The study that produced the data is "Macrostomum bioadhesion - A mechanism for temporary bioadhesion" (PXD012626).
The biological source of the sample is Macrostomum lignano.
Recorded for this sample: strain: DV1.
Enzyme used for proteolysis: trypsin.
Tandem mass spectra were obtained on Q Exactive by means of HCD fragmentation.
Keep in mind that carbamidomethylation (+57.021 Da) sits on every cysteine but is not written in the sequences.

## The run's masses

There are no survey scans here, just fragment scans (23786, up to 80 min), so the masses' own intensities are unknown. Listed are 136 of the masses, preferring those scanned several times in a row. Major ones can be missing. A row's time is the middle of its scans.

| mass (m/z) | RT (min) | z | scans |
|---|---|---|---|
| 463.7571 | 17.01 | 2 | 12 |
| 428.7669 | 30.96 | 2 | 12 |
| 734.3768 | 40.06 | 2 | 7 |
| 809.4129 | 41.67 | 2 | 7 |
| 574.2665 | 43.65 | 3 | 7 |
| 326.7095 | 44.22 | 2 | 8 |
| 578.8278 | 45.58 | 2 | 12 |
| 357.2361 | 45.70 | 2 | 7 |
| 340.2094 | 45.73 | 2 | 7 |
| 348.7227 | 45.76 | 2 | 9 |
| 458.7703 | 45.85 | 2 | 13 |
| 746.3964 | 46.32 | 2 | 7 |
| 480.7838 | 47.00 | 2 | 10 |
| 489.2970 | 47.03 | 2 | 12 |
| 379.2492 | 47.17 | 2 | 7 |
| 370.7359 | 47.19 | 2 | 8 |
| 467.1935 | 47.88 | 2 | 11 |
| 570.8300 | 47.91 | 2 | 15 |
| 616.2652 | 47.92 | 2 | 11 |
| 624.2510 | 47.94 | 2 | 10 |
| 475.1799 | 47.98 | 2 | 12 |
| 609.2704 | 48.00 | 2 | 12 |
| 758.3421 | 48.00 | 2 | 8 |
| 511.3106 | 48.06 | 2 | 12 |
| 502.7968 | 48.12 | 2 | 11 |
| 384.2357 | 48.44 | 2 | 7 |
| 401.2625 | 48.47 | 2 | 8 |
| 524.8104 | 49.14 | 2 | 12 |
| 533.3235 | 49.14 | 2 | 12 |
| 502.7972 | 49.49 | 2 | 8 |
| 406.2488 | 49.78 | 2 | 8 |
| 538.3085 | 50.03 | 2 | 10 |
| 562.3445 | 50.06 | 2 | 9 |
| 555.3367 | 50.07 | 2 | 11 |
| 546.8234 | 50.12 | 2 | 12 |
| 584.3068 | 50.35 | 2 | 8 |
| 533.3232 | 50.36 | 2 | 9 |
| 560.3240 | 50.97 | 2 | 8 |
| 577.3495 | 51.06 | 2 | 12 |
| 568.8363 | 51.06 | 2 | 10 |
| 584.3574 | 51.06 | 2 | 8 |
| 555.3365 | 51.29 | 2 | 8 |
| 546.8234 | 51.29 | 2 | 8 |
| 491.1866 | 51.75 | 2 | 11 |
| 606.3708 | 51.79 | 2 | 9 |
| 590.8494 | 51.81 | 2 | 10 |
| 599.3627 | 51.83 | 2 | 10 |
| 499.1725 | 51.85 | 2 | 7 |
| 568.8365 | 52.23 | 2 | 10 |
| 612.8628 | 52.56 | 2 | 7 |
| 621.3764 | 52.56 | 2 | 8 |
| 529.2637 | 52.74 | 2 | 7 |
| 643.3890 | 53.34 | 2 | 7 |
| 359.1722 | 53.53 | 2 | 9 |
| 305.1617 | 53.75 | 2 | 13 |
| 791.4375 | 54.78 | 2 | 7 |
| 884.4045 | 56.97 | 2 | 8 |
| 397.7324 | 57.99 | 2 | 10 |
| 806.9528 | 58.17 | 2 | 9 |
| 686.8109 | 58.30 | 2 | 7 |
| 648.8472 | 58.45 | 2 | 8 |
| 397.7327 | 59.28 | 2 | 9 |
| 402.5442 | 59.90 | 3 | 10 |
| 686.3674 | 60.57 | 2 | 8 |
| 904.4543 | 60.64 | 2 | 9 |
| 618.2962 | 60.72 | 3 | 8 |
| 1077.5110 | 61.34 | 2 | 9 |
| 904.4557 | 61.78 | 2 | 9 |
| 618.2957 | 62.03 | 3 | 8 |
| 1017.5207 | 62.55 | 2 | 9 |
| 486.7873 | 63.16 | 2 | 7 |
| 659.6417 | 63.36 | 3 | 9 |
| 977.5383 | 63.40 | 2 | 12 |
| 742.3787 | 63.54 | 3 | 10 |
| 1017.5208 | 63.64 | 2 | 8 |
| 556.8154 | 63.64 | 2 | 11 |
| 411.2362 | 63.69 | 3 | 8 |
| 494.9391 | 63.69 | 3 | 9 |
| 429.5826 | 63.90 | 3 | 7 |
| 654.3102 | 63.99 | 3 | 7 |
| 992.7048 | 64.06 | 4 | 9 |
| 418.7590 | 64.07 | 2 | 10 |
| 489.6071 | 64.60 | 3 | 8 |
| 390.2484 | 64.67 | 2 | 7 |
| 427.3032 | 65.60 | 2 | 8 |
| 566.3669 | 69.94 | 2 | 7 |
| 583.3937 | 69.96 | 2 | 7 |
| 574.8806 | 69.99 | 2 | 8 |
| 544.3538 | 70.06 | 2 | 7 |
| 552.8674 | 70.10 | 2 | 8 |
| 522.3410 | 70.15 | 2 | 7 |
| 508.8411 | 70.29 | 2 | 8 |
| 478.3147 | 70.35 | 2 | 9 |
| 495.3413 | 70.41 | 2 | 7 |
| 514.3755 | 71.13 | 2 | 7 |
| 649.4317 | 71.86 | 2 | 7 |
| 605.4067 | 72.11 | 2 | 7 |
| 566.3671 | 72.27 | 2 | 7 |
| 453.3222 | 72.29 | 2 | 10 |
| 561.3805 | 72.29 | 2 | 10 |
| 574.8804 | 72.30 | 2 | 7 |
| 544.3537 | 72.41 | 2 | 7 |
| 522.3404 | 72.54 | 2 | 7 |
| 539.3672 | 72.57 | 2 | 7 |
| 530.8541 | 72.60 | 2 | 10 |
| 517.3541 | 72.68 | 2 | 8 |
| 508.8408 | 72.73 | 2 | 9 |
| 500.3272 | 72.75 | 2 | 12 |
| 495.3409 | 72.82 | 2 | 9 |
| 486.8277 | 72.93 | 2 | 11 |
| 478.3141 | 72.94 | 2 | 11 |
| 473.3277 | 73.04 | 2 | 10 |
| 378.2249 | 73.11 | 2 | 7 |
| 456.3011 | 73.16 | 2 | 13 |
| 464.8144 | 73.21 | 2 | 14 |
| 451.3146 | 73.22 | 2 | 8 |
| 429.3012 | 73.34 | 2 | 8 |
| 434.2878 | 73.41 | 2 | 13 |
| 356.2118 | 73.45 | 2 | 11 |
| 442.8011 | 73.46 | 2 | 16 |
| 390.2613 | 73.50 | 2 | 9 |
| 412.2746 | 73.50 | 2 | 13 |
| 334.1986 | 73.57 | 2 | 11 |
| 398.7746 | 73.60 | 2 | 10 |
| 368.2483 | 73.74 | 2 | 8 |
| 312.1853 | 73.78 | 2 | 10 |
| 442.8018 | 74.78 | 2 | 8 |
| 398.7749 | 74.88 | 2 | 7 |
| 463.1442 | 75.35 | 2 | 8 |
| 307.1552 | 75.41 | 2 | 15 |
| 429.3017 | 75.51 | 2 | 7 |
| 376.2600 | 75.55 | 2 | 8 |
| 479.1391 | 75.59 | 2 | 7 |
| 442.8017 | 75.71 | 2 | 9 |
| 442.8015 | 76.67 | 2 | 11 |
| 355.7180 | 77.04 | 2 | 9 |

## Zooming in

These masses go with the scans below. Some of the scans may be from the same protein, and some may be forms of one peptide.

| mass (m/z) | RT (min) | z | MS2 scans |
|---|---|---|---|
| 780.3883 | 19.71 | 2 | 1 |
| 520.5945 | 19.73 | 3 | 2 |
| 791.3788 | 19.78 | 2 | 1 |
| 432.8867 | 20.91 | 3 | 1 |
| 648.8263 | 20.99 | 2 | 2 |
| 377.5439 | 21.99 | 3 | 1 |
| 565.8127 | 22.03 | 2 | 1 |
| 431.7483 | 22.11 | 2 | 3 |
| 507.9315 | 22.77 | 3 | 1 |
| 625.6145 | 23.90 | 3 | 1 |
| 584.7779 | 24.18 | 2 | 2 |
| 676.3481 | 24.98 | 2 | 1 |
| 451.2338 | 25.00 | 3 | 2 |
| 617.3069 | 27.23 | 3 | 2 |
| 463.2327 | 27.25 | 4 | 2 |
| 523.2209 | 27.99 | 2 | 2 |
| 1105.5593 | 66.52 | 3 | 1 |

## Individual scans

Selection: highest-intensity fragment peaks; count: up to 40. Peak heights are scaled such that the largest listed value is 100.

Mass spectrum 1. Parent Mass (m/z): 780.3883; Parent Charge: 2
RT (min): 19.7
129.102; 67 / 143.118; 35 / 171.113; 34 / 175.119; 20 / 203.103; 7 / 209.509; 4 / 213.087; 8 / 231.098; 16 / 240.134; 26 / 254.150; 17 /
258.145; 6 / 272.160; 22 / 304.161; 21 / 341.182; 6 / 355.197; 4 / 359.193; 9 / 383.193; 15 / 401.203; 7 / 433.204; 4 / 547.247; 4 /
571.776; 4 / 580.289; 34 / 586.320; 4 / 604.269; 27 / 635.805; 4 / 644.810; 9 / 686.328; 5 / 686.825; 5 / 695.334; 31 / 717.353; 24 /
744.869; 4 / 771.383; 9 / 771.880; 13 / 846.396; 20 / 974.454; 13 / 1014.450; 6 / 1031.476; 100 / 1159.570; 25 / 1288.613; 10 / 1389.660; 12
Possible peptides:
#1 AVTEKGQELGNEER (firm, 99%)
From: 14_3_3 domain-containing protein (A0A1I8IT57)
Fragment ions: y(1)+ (175.12), y(2)+ (304.16), y(3)+ (433.20), y(4)+ (547.25), y(5)+ (604.27), y(6)+ (717.35), y(7)+ (846.40), y(8)+ (974.45), y(9)+ (1031.48), y(10)+ (1159.57), y(10)++ (580.29), y(11)+ (1288.61), y(11)++ (644.81), y(12)+ (1389.66), y(12)++ (695.33), y(13)++ (744.87), b(2)+ (171.11), b(3)+ (272.16), b(4)+ (401.20), b(6)+ (586.32), y(9)-NH3+ (1014.45), y(10)-NH3++ (571.78), y(11)-H2O++ (635.81), y(12)-H2O++ (686.33), y(12)-NH3++ (686.83), b(3)-H2O+ (254.15), b(4)-H2O+ (383.19), a(2)+ (143.12), prec-H2O++ (771.38), prec-NH3++ (771.88), int(TE-CO) (203.10), int(TE-H2O) (213.09), int(TE) (231.10), int(EK-H2O) (240.13), int(EK) (258.15), int(TEK-H2O) (341.18), int(TEK) (359.19)

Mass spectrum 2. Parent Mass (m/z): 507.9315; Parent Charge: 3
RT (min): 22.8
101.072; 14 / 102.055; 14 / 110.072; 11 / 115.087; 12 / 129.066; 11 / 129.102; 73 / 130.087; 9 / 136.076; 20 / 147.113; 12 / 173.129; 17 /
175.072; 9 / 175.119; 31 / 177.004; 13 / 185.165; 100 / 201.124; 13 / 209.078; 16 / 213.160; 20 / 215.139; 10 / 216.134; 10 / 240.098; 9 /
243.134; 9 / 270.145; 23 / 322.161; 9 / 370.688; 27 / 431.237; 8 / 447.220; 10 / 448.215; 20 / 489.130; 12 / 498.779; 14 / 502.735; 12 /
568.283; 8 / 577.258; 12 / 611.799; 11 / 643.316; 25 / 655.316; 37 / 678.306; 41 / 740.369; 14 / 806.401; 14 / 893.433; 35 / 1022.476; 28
Possible peptides:
#1 VISSIESKTEGSER (firm, 99%)
From: 14_3_3 domain-containing protein (A0A1I8IT57)
Fragment ions: y(1)+ (175.12), y(4)+ (448.22), y(5)+ (577.26), y(6)+ (678.31), y(7)+ (806.40), y(8)+ (893.43), y(8)++ (447.22), y(9)+ (1022.48), y(10)++ (568.28), y(11)++ (611.80), y(12)++ (655.32), b(2)+ (213.16), y(9)-H2O++ (502.74), a(2)+ (185.17), int(IS-CO) (173.13), int(SS) (175.07), int(IS) (201.12), int(IE-CO) (215.14), int(SK) (216.13), int(IE) (243.13), E immonium (102.06)

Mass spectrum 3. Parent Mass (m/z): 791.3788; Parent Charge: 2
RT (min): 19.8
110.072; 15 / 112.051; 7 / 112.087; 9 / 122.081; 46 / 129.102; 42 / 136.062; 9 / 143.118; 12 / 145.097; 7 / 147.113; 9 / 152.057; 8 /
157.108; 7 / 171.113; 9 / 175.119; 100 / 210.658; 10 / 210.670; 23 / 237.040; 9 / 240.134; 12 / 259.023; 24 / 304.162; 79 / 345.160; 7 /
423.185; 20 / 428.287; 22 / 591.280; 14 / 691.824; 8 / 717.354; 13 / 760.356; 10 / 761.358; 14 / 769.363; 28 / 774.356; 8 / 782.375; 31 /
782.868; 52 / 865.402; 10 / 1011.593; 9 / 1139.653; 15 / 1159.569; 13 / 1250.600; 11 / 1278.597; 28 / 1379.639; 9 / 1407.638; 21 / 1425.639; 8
Possible peptides:
#1 AVTEKGQELGNEER + a sodium ion in place of a proton (+21.982 Da) (site open) (tentative, 40%)
From: 14_3_3 domain-containing protein (A0A1I8IT57), if the peptide is right
Fragment ions: y(1)+ (175.12), y(2)+ (304.16), y(6)+ (717.35), y(10)+ (1159.57), b(2)+ (171.11), b(4)+ (423.19), b(8)+ (865.40), b(12)+ (1278.60), b(13)+ (1407.64), y(1)-H2O+ (157.11), b(6)-NH3+ (591.28), a(2)+ (143.12), a(12)+ (1250.60), a(13)+ (1379.64), prec-H2O++ (782.38), prec-NH3++ (782.87), R-NH3 immonium (112.09)

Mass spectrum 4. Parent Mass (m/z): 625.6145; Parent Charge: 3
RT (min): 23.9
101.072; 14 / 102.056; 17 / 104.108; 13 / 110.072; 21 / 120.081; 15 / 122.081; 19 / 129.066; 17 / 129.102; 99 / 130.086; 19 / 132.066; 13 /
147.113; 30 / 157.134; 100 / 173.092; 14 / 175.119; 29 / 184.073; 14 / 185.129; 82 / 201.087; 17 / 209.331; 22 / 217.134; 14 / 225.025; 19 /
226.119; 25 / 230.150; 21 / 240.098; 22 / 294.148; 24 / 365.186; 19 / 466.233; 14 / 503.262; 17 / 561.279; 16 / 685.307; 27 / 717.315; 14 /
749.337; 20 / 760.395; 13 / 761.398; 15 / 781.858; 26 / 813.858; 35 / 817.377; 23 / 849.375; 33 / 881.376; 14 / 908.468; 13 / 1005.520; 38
Possible peptides:
#1 LAEQAERYDDM[Oxidation]ATAM[Oxidation]K (good, 90%)
From: 14_3_3 domain-containing protein (A0A1I8IT57)
Fragment ions: y(1)+ (147.11), y(2)+ (294.15), y(3)+ (365.19), y(4)+ (466.23), y(15)++ (881.38), b(2)+ (185.13), y(1)-H2O+ (129.10), y(1)-NH3+ (130.09), y(2)-CH4SO+ (230.15), y(15)-CH4SO++ (849.38), a(2)+ (157.13), Q immonium (101.07), E immonium (102.06)

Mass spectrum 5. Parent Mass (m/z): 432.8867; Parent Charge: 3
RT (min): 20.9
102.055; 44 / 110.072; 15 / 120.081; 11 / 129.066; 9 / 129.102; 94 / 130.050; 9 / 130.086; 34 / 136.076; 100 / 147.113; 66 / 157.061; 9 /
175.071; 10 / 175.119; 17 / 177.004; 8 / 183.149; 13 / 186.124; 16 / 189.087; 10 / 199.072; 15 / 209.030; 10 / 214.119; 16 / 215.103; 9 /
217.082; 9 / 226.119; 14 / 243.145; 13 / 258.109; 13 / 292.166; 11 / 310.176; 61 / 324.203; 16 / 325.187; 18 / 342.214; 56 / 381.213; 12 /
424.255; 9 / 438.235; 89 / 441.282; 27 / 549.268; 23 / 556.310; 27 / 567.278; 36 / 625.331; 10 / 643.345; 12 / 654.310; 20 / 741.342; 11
Possible peptides:
#1 KNVVDSSEGAYK (firm, 99%)
From: 14_3_3 domain-containing protein (A0A1I8IT57)
Fragment ions: y(1)+ (147.11), y(2)+ (310.18), y(3)+ (381.21), y(4)+ (438.24), y(5)+ (567.28), y(6)+ (654.31), y(7)+ (741.34), b(2)+ (243.15), b(3)+ (342.21), b(4)+ (441.28), b(5)+ (556.31), b(6)+ (643.35), y(1)-H2O+ (129.10), y(1)-NH3+ (130.09), y(2)-H2O+ (292.17), y(5)-H2O+ (549.27), b(2)-NH3+ (226.12), b(3)-H2O+ (324.20), b(3)-NH3+ (325.19), b(4)-NH3+ (424.26), b(6)-H2O+ (625.33), int(GA) (129.07), int(SS-H2O) (157.06), int(SS) (175.07), int(NV-CO) (186.12), int(SE-CO) (189.09), int(SE-H2O) (199.07), int(NV) (214.12), int(VD) (215.10), int(SE) (217.08), int(EGA) (258.11), E immonium (102.06), Y immonium (136.08)

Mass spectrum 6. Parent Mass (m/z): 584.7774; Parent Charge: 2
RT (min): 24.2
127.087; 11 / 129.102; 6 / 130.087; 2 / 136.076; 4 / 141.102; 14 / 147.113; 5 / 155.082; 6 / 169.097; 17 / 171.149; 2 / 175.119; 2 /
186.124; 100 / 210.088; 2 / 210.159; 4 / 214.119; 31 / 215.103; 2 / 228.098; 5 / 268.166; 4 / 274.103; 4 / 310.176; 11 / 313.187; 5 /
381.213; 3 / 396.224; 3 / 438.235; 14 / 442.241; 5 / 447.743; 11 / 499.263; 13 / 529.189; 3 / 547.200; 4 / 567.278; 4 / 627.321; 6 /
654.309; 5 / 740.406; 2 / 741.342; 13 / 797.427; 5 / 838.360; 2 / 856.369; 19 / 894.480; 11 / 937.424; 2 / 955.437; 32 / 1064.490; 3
Relative to scan 5, the neutral mass is about 128.10 Da lighter. The peaks in common include that scan's y(1)+, y(2)+, y(3)+, y(4)+, y(5)+, y(6)+ and y(7)+. Moved by the same mass: scan 5's b(3)+ to 214.12 (b(2)+ here), b(4)+ to 313.19 (b(3)+ here).
Possible peptides:
#1 NVVDSSEGAYK (firm, 99%)
From: 14_3_3 domain-containing protein (A0A1I8IT57)
Fragment ions: y(1)+ (147.11), y(2)+ (310.18), y(3)+ (381.21), y(4)+ (438.24), y(5)+ (567.28), y(6)+ (654.31), y(7)+ (741.34), y(8)+ (856.37), y(9)+ (955.44), b(2)+ (214.12), b(3)+ (313.19), y(1)-H2O+ (129.10), y(1)-NH3+ (130.09), y(8)-H2O+ (838.36), y(9)-H2O+ (937.42), a(2)+ (186.12), int(VD) (215.10), int(SEG) (274.10), Y immonium (136.08)

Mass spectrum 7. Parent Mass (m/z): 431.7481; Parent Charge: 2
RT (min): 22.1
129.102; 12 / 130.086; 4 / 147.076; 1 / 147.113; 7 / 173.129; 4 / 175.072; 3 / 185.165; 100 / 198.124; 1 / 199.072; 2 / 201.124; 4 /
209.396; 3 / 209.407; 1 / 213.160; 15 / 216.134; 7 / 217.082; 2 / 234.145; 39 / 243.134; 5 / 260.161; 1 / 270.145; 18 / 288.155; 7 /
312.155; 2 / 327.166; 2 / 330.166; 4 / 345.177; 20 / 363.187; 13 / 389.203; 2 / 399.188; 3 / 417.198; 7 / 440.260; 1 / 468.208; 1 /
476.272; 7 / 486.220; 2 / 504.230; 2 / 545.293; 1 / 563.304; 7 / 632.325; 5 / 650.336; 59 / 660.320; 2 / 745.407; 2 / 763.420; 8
Against scan 2, the neutral mass is about 659.29 Da lighter. Shared peaks include scan 2's b(2)+. Moved by the same mass: scan 2's y(7)+ to 147.11 (y(1)+ here), y(8)+ to 234.15 (y(2)+ here), y(9)+ to 363.19 (y(3)+ here).
Possible peptides:
#1 VISSIESK (firm, 99%)
From: 14_3_3 domain-containing protein (A0A1I8IT57)
Fragment ions: y(1)+ (147.11), y(2)+ (234.15), y(3)+ (363.19), y(4)+ (476.27), y(5)+ (563.30), y(6)+ (650.34), y(7)+ (763.42), b(2)+ (213.16), y(1)-H2O+ (129.10), y(1)-NH3+ (130.09), y(2)-H2O+ (216.13), y(3)-H2O+ (345.18), y(5)-H2O+ (545.29), y(6)-H2O+ (632.33), y(7)-H2O+ (745.41), a(2)+ (185.17), int(SS-CO) (147.08), int(IS-CO) (173.13), int(SS) (175.07), int(ES-H2O) (199.07), int(IS) (201.12), int(ES) (217.08), int(IE) (243.13), int(ISS-H2O) (270.15), int(ISS) (288.16), int(SIE-H2O) (312.16), int(SIE) (330.17), int(SSIE) (417.20)

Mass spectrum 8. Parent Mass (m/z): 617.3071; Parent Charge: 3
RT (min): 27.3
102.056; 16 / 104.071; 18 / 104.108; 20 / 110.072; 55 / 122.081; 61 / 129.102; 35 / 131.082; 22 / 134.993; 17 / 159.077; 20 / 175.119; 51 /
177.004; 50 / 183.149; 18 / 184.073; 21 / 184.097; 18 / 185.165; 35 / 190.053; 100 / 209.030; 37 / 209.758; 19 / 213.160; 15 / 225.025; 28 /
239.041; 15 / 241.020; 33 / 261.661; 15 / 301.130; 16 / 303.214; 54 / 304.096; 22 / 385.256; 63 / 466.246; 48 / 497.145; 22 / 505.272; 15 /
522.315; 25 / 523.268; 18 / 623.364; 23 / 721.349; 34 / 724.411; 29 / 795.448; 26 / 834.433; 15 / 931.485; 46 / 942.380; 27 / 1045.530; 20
Possible peptides:
#1 SATDHAETELATTHPIR (firm, 99%)
From: 14_3_3 domain-containing protein (A0A1I8IT57)
Fragment ions: y(1)+ (175.12), y(3)+ (385.26), y(4)+ (522.32), y(4)++ (261.66), y(5)+ (623.36), y(6)+ (724.41), y(7)+ (795.45), b(2)+ (159.08), b(9)+ (942.38), a(2)+ (131.08), E immonium (102.06), H immonium (110.07)

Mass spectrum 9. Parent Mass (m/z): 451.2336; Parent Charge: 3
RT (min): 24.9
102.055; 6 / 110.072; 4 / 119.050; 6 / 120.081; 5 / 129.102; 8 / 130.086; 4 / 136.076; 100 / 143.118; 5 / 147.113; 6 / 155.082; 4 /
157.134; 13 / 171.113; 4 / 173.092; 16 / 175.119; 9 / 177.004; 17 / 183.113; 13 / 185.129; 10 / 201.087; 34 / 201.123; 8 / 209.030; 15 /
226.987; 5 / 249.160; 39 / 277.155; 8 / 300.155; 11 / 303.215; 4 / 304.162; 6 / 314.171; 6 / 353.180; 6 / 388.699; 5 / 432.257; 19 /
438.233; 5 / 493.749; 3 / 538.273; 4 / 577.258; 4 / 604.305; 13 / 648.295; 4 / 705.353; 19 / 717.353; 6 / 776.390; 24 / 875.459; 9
Possible peptides:
#1 YLAEVATGDERK (firm, 99%)
From: 14_3_3 domain-containing protein (A0A1I8IT57)
Fragment ions: y(1)+ (147.11), y(2)+ (303.22), y(3)+ (432.26), y(5)+ (604.31), y(6)+ (705.35), y(6)++ (353.18), y(7)+ (776.39), y(7)++ (388.70), y(8)+ (875.46), y(8)++ (438.23), y(10)++ (538.27), b(2)+ (277.16), y(1)-H2O+ (129.10), y(1)-NH3+ (130.09), y(9)-H2O++ (493.75), a(2)+ (249.16), int(VA-CO) (143.12), int(AT-H2O) (155.08), int(LA-CO) (157.13), int(VA) (171.11), int(AT) (173.09), int(LA) (185.13), int(AE) (201.09), int(AEV) (300.16), int(LAE) (314.17), E immonium (102.06), Y immonium (136.08)

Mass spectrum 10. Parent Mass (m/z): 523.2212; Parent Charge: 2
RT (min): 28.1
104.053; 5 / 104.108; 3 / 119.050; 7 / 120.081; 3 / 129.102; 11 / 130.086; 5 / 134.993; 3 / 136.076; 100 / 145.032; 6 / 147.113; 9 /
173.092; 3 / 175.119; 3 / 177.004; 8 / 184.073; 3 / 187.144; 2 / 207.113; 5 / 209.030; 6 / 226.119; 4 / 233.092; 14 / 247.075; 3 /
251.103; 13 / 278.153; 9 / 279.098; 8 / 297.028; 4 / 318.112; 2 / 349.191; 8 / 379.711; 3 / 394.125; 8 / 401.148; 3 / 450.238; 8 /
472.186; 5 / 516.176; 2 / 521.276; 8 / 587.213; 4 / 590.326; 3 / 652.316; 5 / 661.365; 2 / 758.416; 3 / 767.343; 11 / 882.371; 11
Possible peptides:
#1 YDDMATAMK (firm, 99%)
From: 14_3_3 domain-containing protein (A0A1I8IT57)
Fragment ions: y(1)+ (147.11), y(2)+ (278.15), y(3)+ (349.19), y(4)+ (450.24), y(5)+ (521.28), y(6)+ (652.32), y(7)+ (767.34), y(8)+ (882.37), b(2)+ (279.10), b(3)+ (394.13), y(1)-H2O+ (129.10), y(1)-NH3+ (130.09), a(2)+ (251.10), int(AT) (173.09), int(DM) (247.08), int(DMA) (318.11), M immonium (104.05), Y immonium (136.08)

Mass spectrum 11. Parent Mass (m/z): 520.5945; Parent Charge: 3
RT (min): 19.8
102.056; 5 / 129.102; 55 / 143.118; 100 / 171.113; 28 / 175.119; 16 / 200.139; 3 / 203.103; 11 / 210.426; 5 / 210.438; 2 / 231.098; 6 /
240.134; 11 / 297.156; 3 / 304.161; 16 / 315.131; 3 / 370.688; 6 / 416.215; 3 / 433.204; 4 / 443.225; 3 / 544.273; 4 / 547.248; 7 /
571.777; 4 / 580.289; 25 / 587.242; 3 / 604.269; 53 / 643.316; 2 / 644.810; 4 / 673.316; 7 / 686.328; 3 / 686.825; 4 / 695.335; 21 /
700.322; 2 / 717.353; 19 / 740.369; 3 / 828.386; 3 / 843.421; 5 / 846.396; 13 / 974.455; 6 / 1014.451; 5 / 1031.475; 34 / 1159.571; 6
The same neutral mass as scan 1, at another charge and at about the same time. Recurring here: scan 1's y(6)+, y(7)+, y(8)+, y(9)+, y(10)+, y(10)++, y(11)++ and y(12)++.
Possible peptides:
#1 AVTEKGQELGNEER (firm, 99%)
From: 14_3_3 domain-containing protein (A0A1I8IT57)
Fragment ions: y(1)+ (175.12), y(2)+ (304.16), y(3)+ (433.20), y(4)+ (547.25), y(5)+ (604.27), y(6)+ (717.35), y(7)+ (846.40), y(8)+ (974.46), y(9)+ (1031.48), y(10)+ (1159.57), y(10)++ (580.29), y(11)++ (644.81), y(12)++ (695.34), b(2)+ (171.11), b(8)+ (843.42), y(5)-NH3+ (587.24), y(6)-NH3+ (700.32), y(7)-H2O+ (828.39), y(9)-NH3+ (1014.45), y(10)-NH3++ (571.78), y(12)-H2O++ (686.33), y(12)-NH3++ (686.83), a(2)+ (143.12), int(TE-CO) (203.10), int(TE) (231.10), int(GQE) (315.13), int(TEKG) (416.22), int(EKGQ) (443.23), E immonium (102.06)

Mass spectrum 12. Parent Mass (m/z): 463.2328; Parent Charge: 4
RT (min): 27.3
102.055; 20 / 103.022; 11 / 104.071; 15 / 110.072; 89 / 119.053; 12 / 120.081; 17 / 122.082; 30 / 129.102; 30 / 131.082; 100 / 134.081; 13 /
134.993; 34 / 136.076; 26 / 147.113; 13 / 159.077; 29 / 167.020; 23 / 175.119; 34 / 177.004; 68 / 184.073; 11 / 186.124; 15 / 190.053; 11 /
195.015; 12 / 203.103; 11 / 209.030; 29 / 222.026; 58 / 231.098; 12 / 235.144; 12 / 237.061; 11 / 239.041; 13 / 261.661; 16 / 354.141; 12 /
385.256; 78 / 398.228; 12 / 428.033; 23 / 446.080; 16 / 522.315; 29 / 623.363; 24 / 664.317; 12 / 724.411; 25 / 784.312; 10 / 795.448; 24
Same neutral mass as scan 8, at another charge and at about the same time. The peaks in common include scan 8's b(2)+, y(1)+, y(3)+, y(4)+, y(4)++, y(5)+, y(6)+ and y(7)+.
Possible peptides:
#1 SATDHAETELATTHPIR (good, 90%)
From: 14_3_3 domain-containing protein (A0A1I8IT57)
Fragment ions: y(1)+ (175.12), y(3)+ (385.26), y(4)+ (522.32), y(4)++ (261.66), y(5)+ (623.36), y(6)+ (724.41), y(7)+ (795.45), y(7)++ (398.23), b(2)+ (159.08), a(2)+ (131.08), int(TT) (203.10), int(ET) (231.10), int(TDH) (354.14), E immonium (102.06), H immonium (110.07)

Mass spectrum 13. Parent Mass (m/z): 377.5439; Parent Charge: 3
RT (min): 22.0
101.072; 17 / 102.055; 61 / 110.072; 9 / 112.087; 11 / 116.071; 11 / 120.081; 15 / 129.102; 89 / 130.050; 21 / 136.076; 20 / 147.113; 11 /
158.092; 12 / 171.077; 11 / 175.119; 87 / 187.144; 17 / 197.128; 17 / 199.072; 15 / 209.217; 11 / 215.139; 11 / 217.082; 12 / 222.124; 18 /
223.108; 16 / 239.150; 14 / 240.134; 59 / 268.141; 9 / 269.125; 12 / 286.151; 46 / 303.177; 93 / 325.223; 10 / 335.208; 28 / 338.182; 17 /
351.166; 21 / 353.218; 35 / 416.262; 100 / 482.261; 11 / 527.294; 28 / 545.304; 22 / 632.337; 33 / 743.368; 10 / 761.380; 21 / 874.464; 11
Possible peptides:
#1 QKIESELQR (firm, 99%)
From: 14_3_3 domain-containing protein (A0A1I8IT57)
Fragment ions: y(1)+ (175.12), y(2)+ (303.18), y(3)+ (416.26), y(4)+ (545.30), y(5)+ (632.34), y(6)+ (761.38), y(7)+ (874.46), y(1)-NH3+ (158.09), y(2)-NH3+ (286.15), y(4)-H2O+ (527.29), y(6)-H2O+ (743.37), b(2)-H2O+ (239.15), b(2)-NH3+ (240.13), b(2)-H2O++ (120.08), b(3)-NH3+ (353.22), b(4)-NH3+ (482.26), a(1)+ (101.07), int(ES-H2O) (199.07), int(ES) (217.08), E immonium (102.06), R-NH3 immonium (112.09)

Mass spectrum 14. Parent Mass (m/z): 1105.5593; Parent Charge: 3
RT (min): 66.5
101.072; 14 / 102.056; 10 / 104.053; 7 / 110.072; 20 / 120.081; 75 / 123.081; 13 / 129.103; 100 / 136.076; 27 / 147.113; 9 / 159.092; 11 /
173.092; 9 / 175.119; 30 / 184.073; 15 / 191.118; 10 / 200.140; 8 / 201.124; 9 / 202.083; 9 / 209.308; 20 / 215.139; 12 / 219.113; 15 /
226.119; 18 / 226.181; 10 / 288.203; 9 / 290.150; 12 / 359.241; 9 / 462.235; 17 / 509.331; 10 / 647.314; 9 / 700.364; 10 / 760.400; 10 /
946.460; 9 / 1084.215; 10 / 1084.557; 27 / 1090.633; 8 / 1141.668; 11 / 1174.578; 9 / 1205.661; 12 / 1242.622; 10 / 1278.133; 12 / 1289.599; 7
Possible peptides:
#1 KAFDNAIADLDDLAEESYKDSTLIM[Oxidation]QLLR (good, 90%)
From: 14_3_3 domain-containing protein (A0A1I8IT57)
Fragment ions: y(1)+ (175.12), y(2)+ (288.20), y(9)+ (1090.63), y(10)+ (1205.66), y(21)++ (1242.62), y(22)++ (1278.13), b(2)+ (200.14), b(4)+ (462.24), b(6)+ (647.31), b(7)+ (760.40), b(9)+ (946.46), b(11)+ (1174.58), b(12)+ (1289.60), prec-CH4SO+++ (1084.22), Q immonium (101.07), E immonium (102.06), M immonium (104.05), F immonium (120.08), Y immonium (136.08), prec-CH4SO+++ iso1 (1084.56)

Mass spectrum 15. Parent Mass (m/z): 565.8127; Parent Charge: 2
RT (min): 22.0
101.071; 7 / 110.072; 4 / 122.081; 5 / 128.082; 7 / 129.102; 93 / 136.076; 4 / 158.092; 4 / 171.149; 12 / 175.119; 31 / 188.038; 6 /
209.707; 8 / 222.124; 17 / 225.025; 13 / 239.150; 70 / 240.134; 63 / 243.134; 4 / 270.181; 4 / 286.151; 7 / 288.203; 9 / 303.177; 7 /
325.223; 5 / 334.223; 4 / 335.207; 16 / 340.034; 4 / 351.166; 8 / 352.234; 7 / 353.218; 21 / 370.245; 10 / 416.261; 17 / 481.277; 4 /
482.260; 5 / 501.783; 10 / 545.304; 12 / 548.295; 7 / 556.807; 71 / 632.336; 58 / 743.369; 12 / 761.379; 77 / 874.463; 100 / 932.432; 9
Same neutral mass as scan 13, in a different charge state and at about the same time. Shared peaks include scan 13's y(1)+, y(2)+, y(3)+, y(4)+, y(5)+, y(6)+ and y(7)+.
Possible peptides:
#1 QKIESELQR (firm, 99%)
From: 14_3_3 domain-containing protein (A0A1I8IT57)
Fragment ions: y(1)+ (175.12), y(2)+ (303.18), y(3)+ (416.26), y(4)+ (545.30), y(5)+ (632.34), y(6)+ (761.38), y(7)+ (874.46), y(8)++ (501.78), b(3)+ (370.25), y(1)-NH3+ (158.09), y(2)-NH3+ (286.15), y(6)-H2O+ (743.37), b(2)-H2O+ (239.15), b(2)-NH3+ (240.13), b(3)-H2O+ (352.23), b(3)-NH3+ (353.22), b(4)-H2O+ (481.28), b(4)-NH3+ (482.26), a(1)+ (101.07), prec-H2O++ (556.81), int(IE) (243.13)

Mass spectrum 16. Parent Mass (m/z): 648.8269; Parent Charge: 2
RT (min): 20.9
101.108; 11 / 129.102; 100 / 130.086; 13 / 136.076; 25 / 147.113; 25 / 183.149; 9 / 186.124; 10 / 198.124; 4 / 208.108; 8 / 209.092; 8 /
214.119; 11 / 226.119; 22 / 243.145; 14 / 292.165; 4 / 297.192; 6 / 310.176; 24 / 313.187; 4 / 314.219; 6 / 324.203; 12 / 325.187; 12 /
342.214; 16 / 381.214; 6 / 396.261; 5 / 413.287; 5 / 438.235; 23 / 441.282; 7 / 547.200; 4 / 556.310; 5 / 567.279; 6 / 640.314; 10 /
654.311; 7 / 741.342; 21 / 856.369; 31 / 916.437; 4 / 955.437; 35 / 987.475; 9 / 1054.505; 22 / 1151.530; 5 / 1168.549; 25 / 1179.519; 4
The same neutral mass as scan 5, at another charge and at about the same time. The peaks in common include that scan's b(5)+, y(1)+, y(2)+, y(3)+, y(4)+, y(5)+, y(6)+ and y(7)+.
Possible peptides:
#1 KNVVDSSEGAYK (firm, 99%)
From: 14_3_3 domain-containing protein (A0A1I8IT57)
Fragment ions: y(1)+ (147.11), y(2)+ (310.18), y(3)+ (381.21), y(4)+ (438.24), y(5)+ (567.28), y(6)+ (654.31), y(7)+ (741.34), y(8)+ (856.37), y(9)+ (955.44), y(10)+ (1054.51), y(11)+ (1168.55), b(2)+ (243.15), b(3)+ (342.21), b(4)+ (441.28), b(5)+ (556.31), b(9)+ (916.44), b(10)+ (987.48), y(1)-H2O+ (129.10), y(1)-NH3+ (130.09), y(2)-H2O+ (292.17), y(11)-NH3+ (1151.53), b(2)-NH3+ (226.12), b(3)-H2O+ (324.20), b(3)-NH3+ (325.19), a(1)+ (101.11), a(3)+ (314.22), a(4)+ (413.29), prec-NH3++ (640.31), int(NV-CO) (186.12), int(NV) (214.12), int(NVV) (313.19), Y immonium (136.08)

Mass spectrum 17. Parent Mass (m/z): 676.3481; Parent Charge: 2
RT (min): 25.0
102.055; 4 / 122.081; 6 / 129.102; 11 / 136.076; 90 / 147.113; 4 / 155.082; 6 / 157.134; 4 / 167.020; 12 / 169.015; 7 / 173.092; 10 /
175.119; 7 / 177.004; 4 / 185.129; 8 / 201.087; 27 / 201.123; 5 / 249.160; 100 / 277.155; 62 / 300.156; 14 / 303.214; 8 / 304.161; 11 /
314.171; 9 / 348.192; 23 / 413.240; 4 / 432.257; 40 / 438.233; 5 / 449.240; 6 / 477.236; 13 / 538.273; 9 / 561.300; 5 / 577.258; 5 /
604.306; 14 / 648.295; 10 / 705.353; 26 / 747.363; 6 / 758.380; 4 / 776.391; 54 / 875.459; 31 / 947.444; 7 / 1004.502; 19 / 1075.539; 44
Same neutral mass as scan 9, in a different charge state and at about the same time. The peaks in common include that scan's y(2)+, y(3)+, y(5)+, y(6)+, y(7)+, y(8)+, y(8)++ and y(10)++.
Possible peptides:
#1 YLAEVATGDERK (firm, 99%)
From: 14_3_3 domain-containing protein (A0A1I8IT57)
Fragment ions: y(1)+ (147.11), y(2)+ (303.21), y(3)+ (432.26), y(5)+ (604.31), y(6)+ (705.35), y(7)+ (776.39), y(8)+ (875.46), y(8)++ (438.23), y(9)+ (1004.50), y(10)+ (1075.54), y(10)++ (538.27), b(2)+ (277.16), b(3)+ (348.19), b(4)+ (477.24), y(1)-H2O+ (129.10), y(7)-H2O+ (758.38), a(2)+ (249.16), a(4)+ (449.24), int(AT-H2O) (155.08), int(LA-CO) (157.13), int(AT) (173.09), int(LA) (185.13), int(AE) (201.09), int(AEV) (300.16), int(LAE) (314.17), int(LAEV) (413.24), E immonium (102.06), Y immonium (136.08)

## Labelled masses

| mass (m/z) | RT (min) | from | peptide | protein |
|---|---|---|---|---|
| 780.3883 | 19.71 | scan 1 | AVTEKGQELGNEER | 14_3_3 domain-containing protein (A0A1I8IT57) |
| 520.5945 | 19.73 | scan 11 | AVTEKGQELGNEER | 14_3_3 domain-containing protein (A0A1I8IT57) |
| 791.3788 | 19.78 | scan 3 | AVTEKGQELGNEER + a sodium ion in place of a proton (+21.982 Da) (site open) (only a guess) | 14_3_3 domain-containing protein (A0A1I8IT57), if the peptide is right |
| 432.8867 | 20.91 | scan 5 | KNVVDSSEGAYK | 14_3_3 domain-containing protein (A0A1I8IT57) |
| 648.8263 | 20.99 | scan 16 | KNVVDSSEGAYK | 14_3_3 domain-containing protein (A0A1I8IT57) |
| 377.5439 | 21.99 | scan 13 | QKIESELQR | 14_3_3 domain-containing protein (A0A1I8IT57) |
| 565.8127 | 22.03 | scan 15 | QKIESELQR | 14_3_3 domain-containing protein (A0A1I8IT57) |
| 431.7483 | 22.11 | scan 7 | VISSIESK | 14_3_3 domain-containing protein (A0A1I8IT57) |
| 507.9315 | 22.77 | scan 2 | VISSIESKTEGSER | 14_3_3 domain-containing protein (A0A1I8IT57) |
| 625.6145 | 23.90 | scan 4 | LAEQAERYDDM[Oxidation]ATAM[Oxidation]K | 14_3_3 domain-containing protein (A0A1I8IT57) |
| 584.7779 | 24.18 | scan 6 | NVVDSSEGAYK | 14_3_3 domain-containing protein (A0A1I8IT57) |
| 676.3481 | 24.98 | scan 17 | YLAEVATGDERK | 14_3_3 domain-containing protein (A0A1I8IT57) |
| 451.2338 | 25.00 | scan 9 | YLAEVATGDERK | 14_3_3 domain-containing protein (A0A1I8IT57) |
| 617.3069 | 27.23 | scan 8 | SATDHAETELATTHPIR | 14_3_3 domain-containing protein (A0A1I8IT57) |
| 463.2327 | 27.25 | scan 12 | SATDHAETELATTHPIR | 14_3_3 domain-containing protein (A0A1I8IT57) |
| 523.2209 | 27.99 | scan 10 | YDDMATAMK | 14_3_3 domain-containing protein (A0A1I8IT57) |
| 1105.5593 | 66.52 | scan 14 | KAFDNAIADLDDLAEESYKDSTLIM[Oxidation]QLLR | 14_3_3 domain-containing protein (A0A1I8IT57) |

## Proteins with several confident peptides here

- Scans 1, 2, 4, 5, 6, 7, 8, 9, 10, 11, 12, 13, 14, 15, 16 and 17: 11 peptides of 14_3_3 domain-containing protein (A0A1I8IT57). These scans cover residues 26-55, 75-88, 98-106, 142-181 and 208-236 of its 367 residues. Scan 3 may belong here too.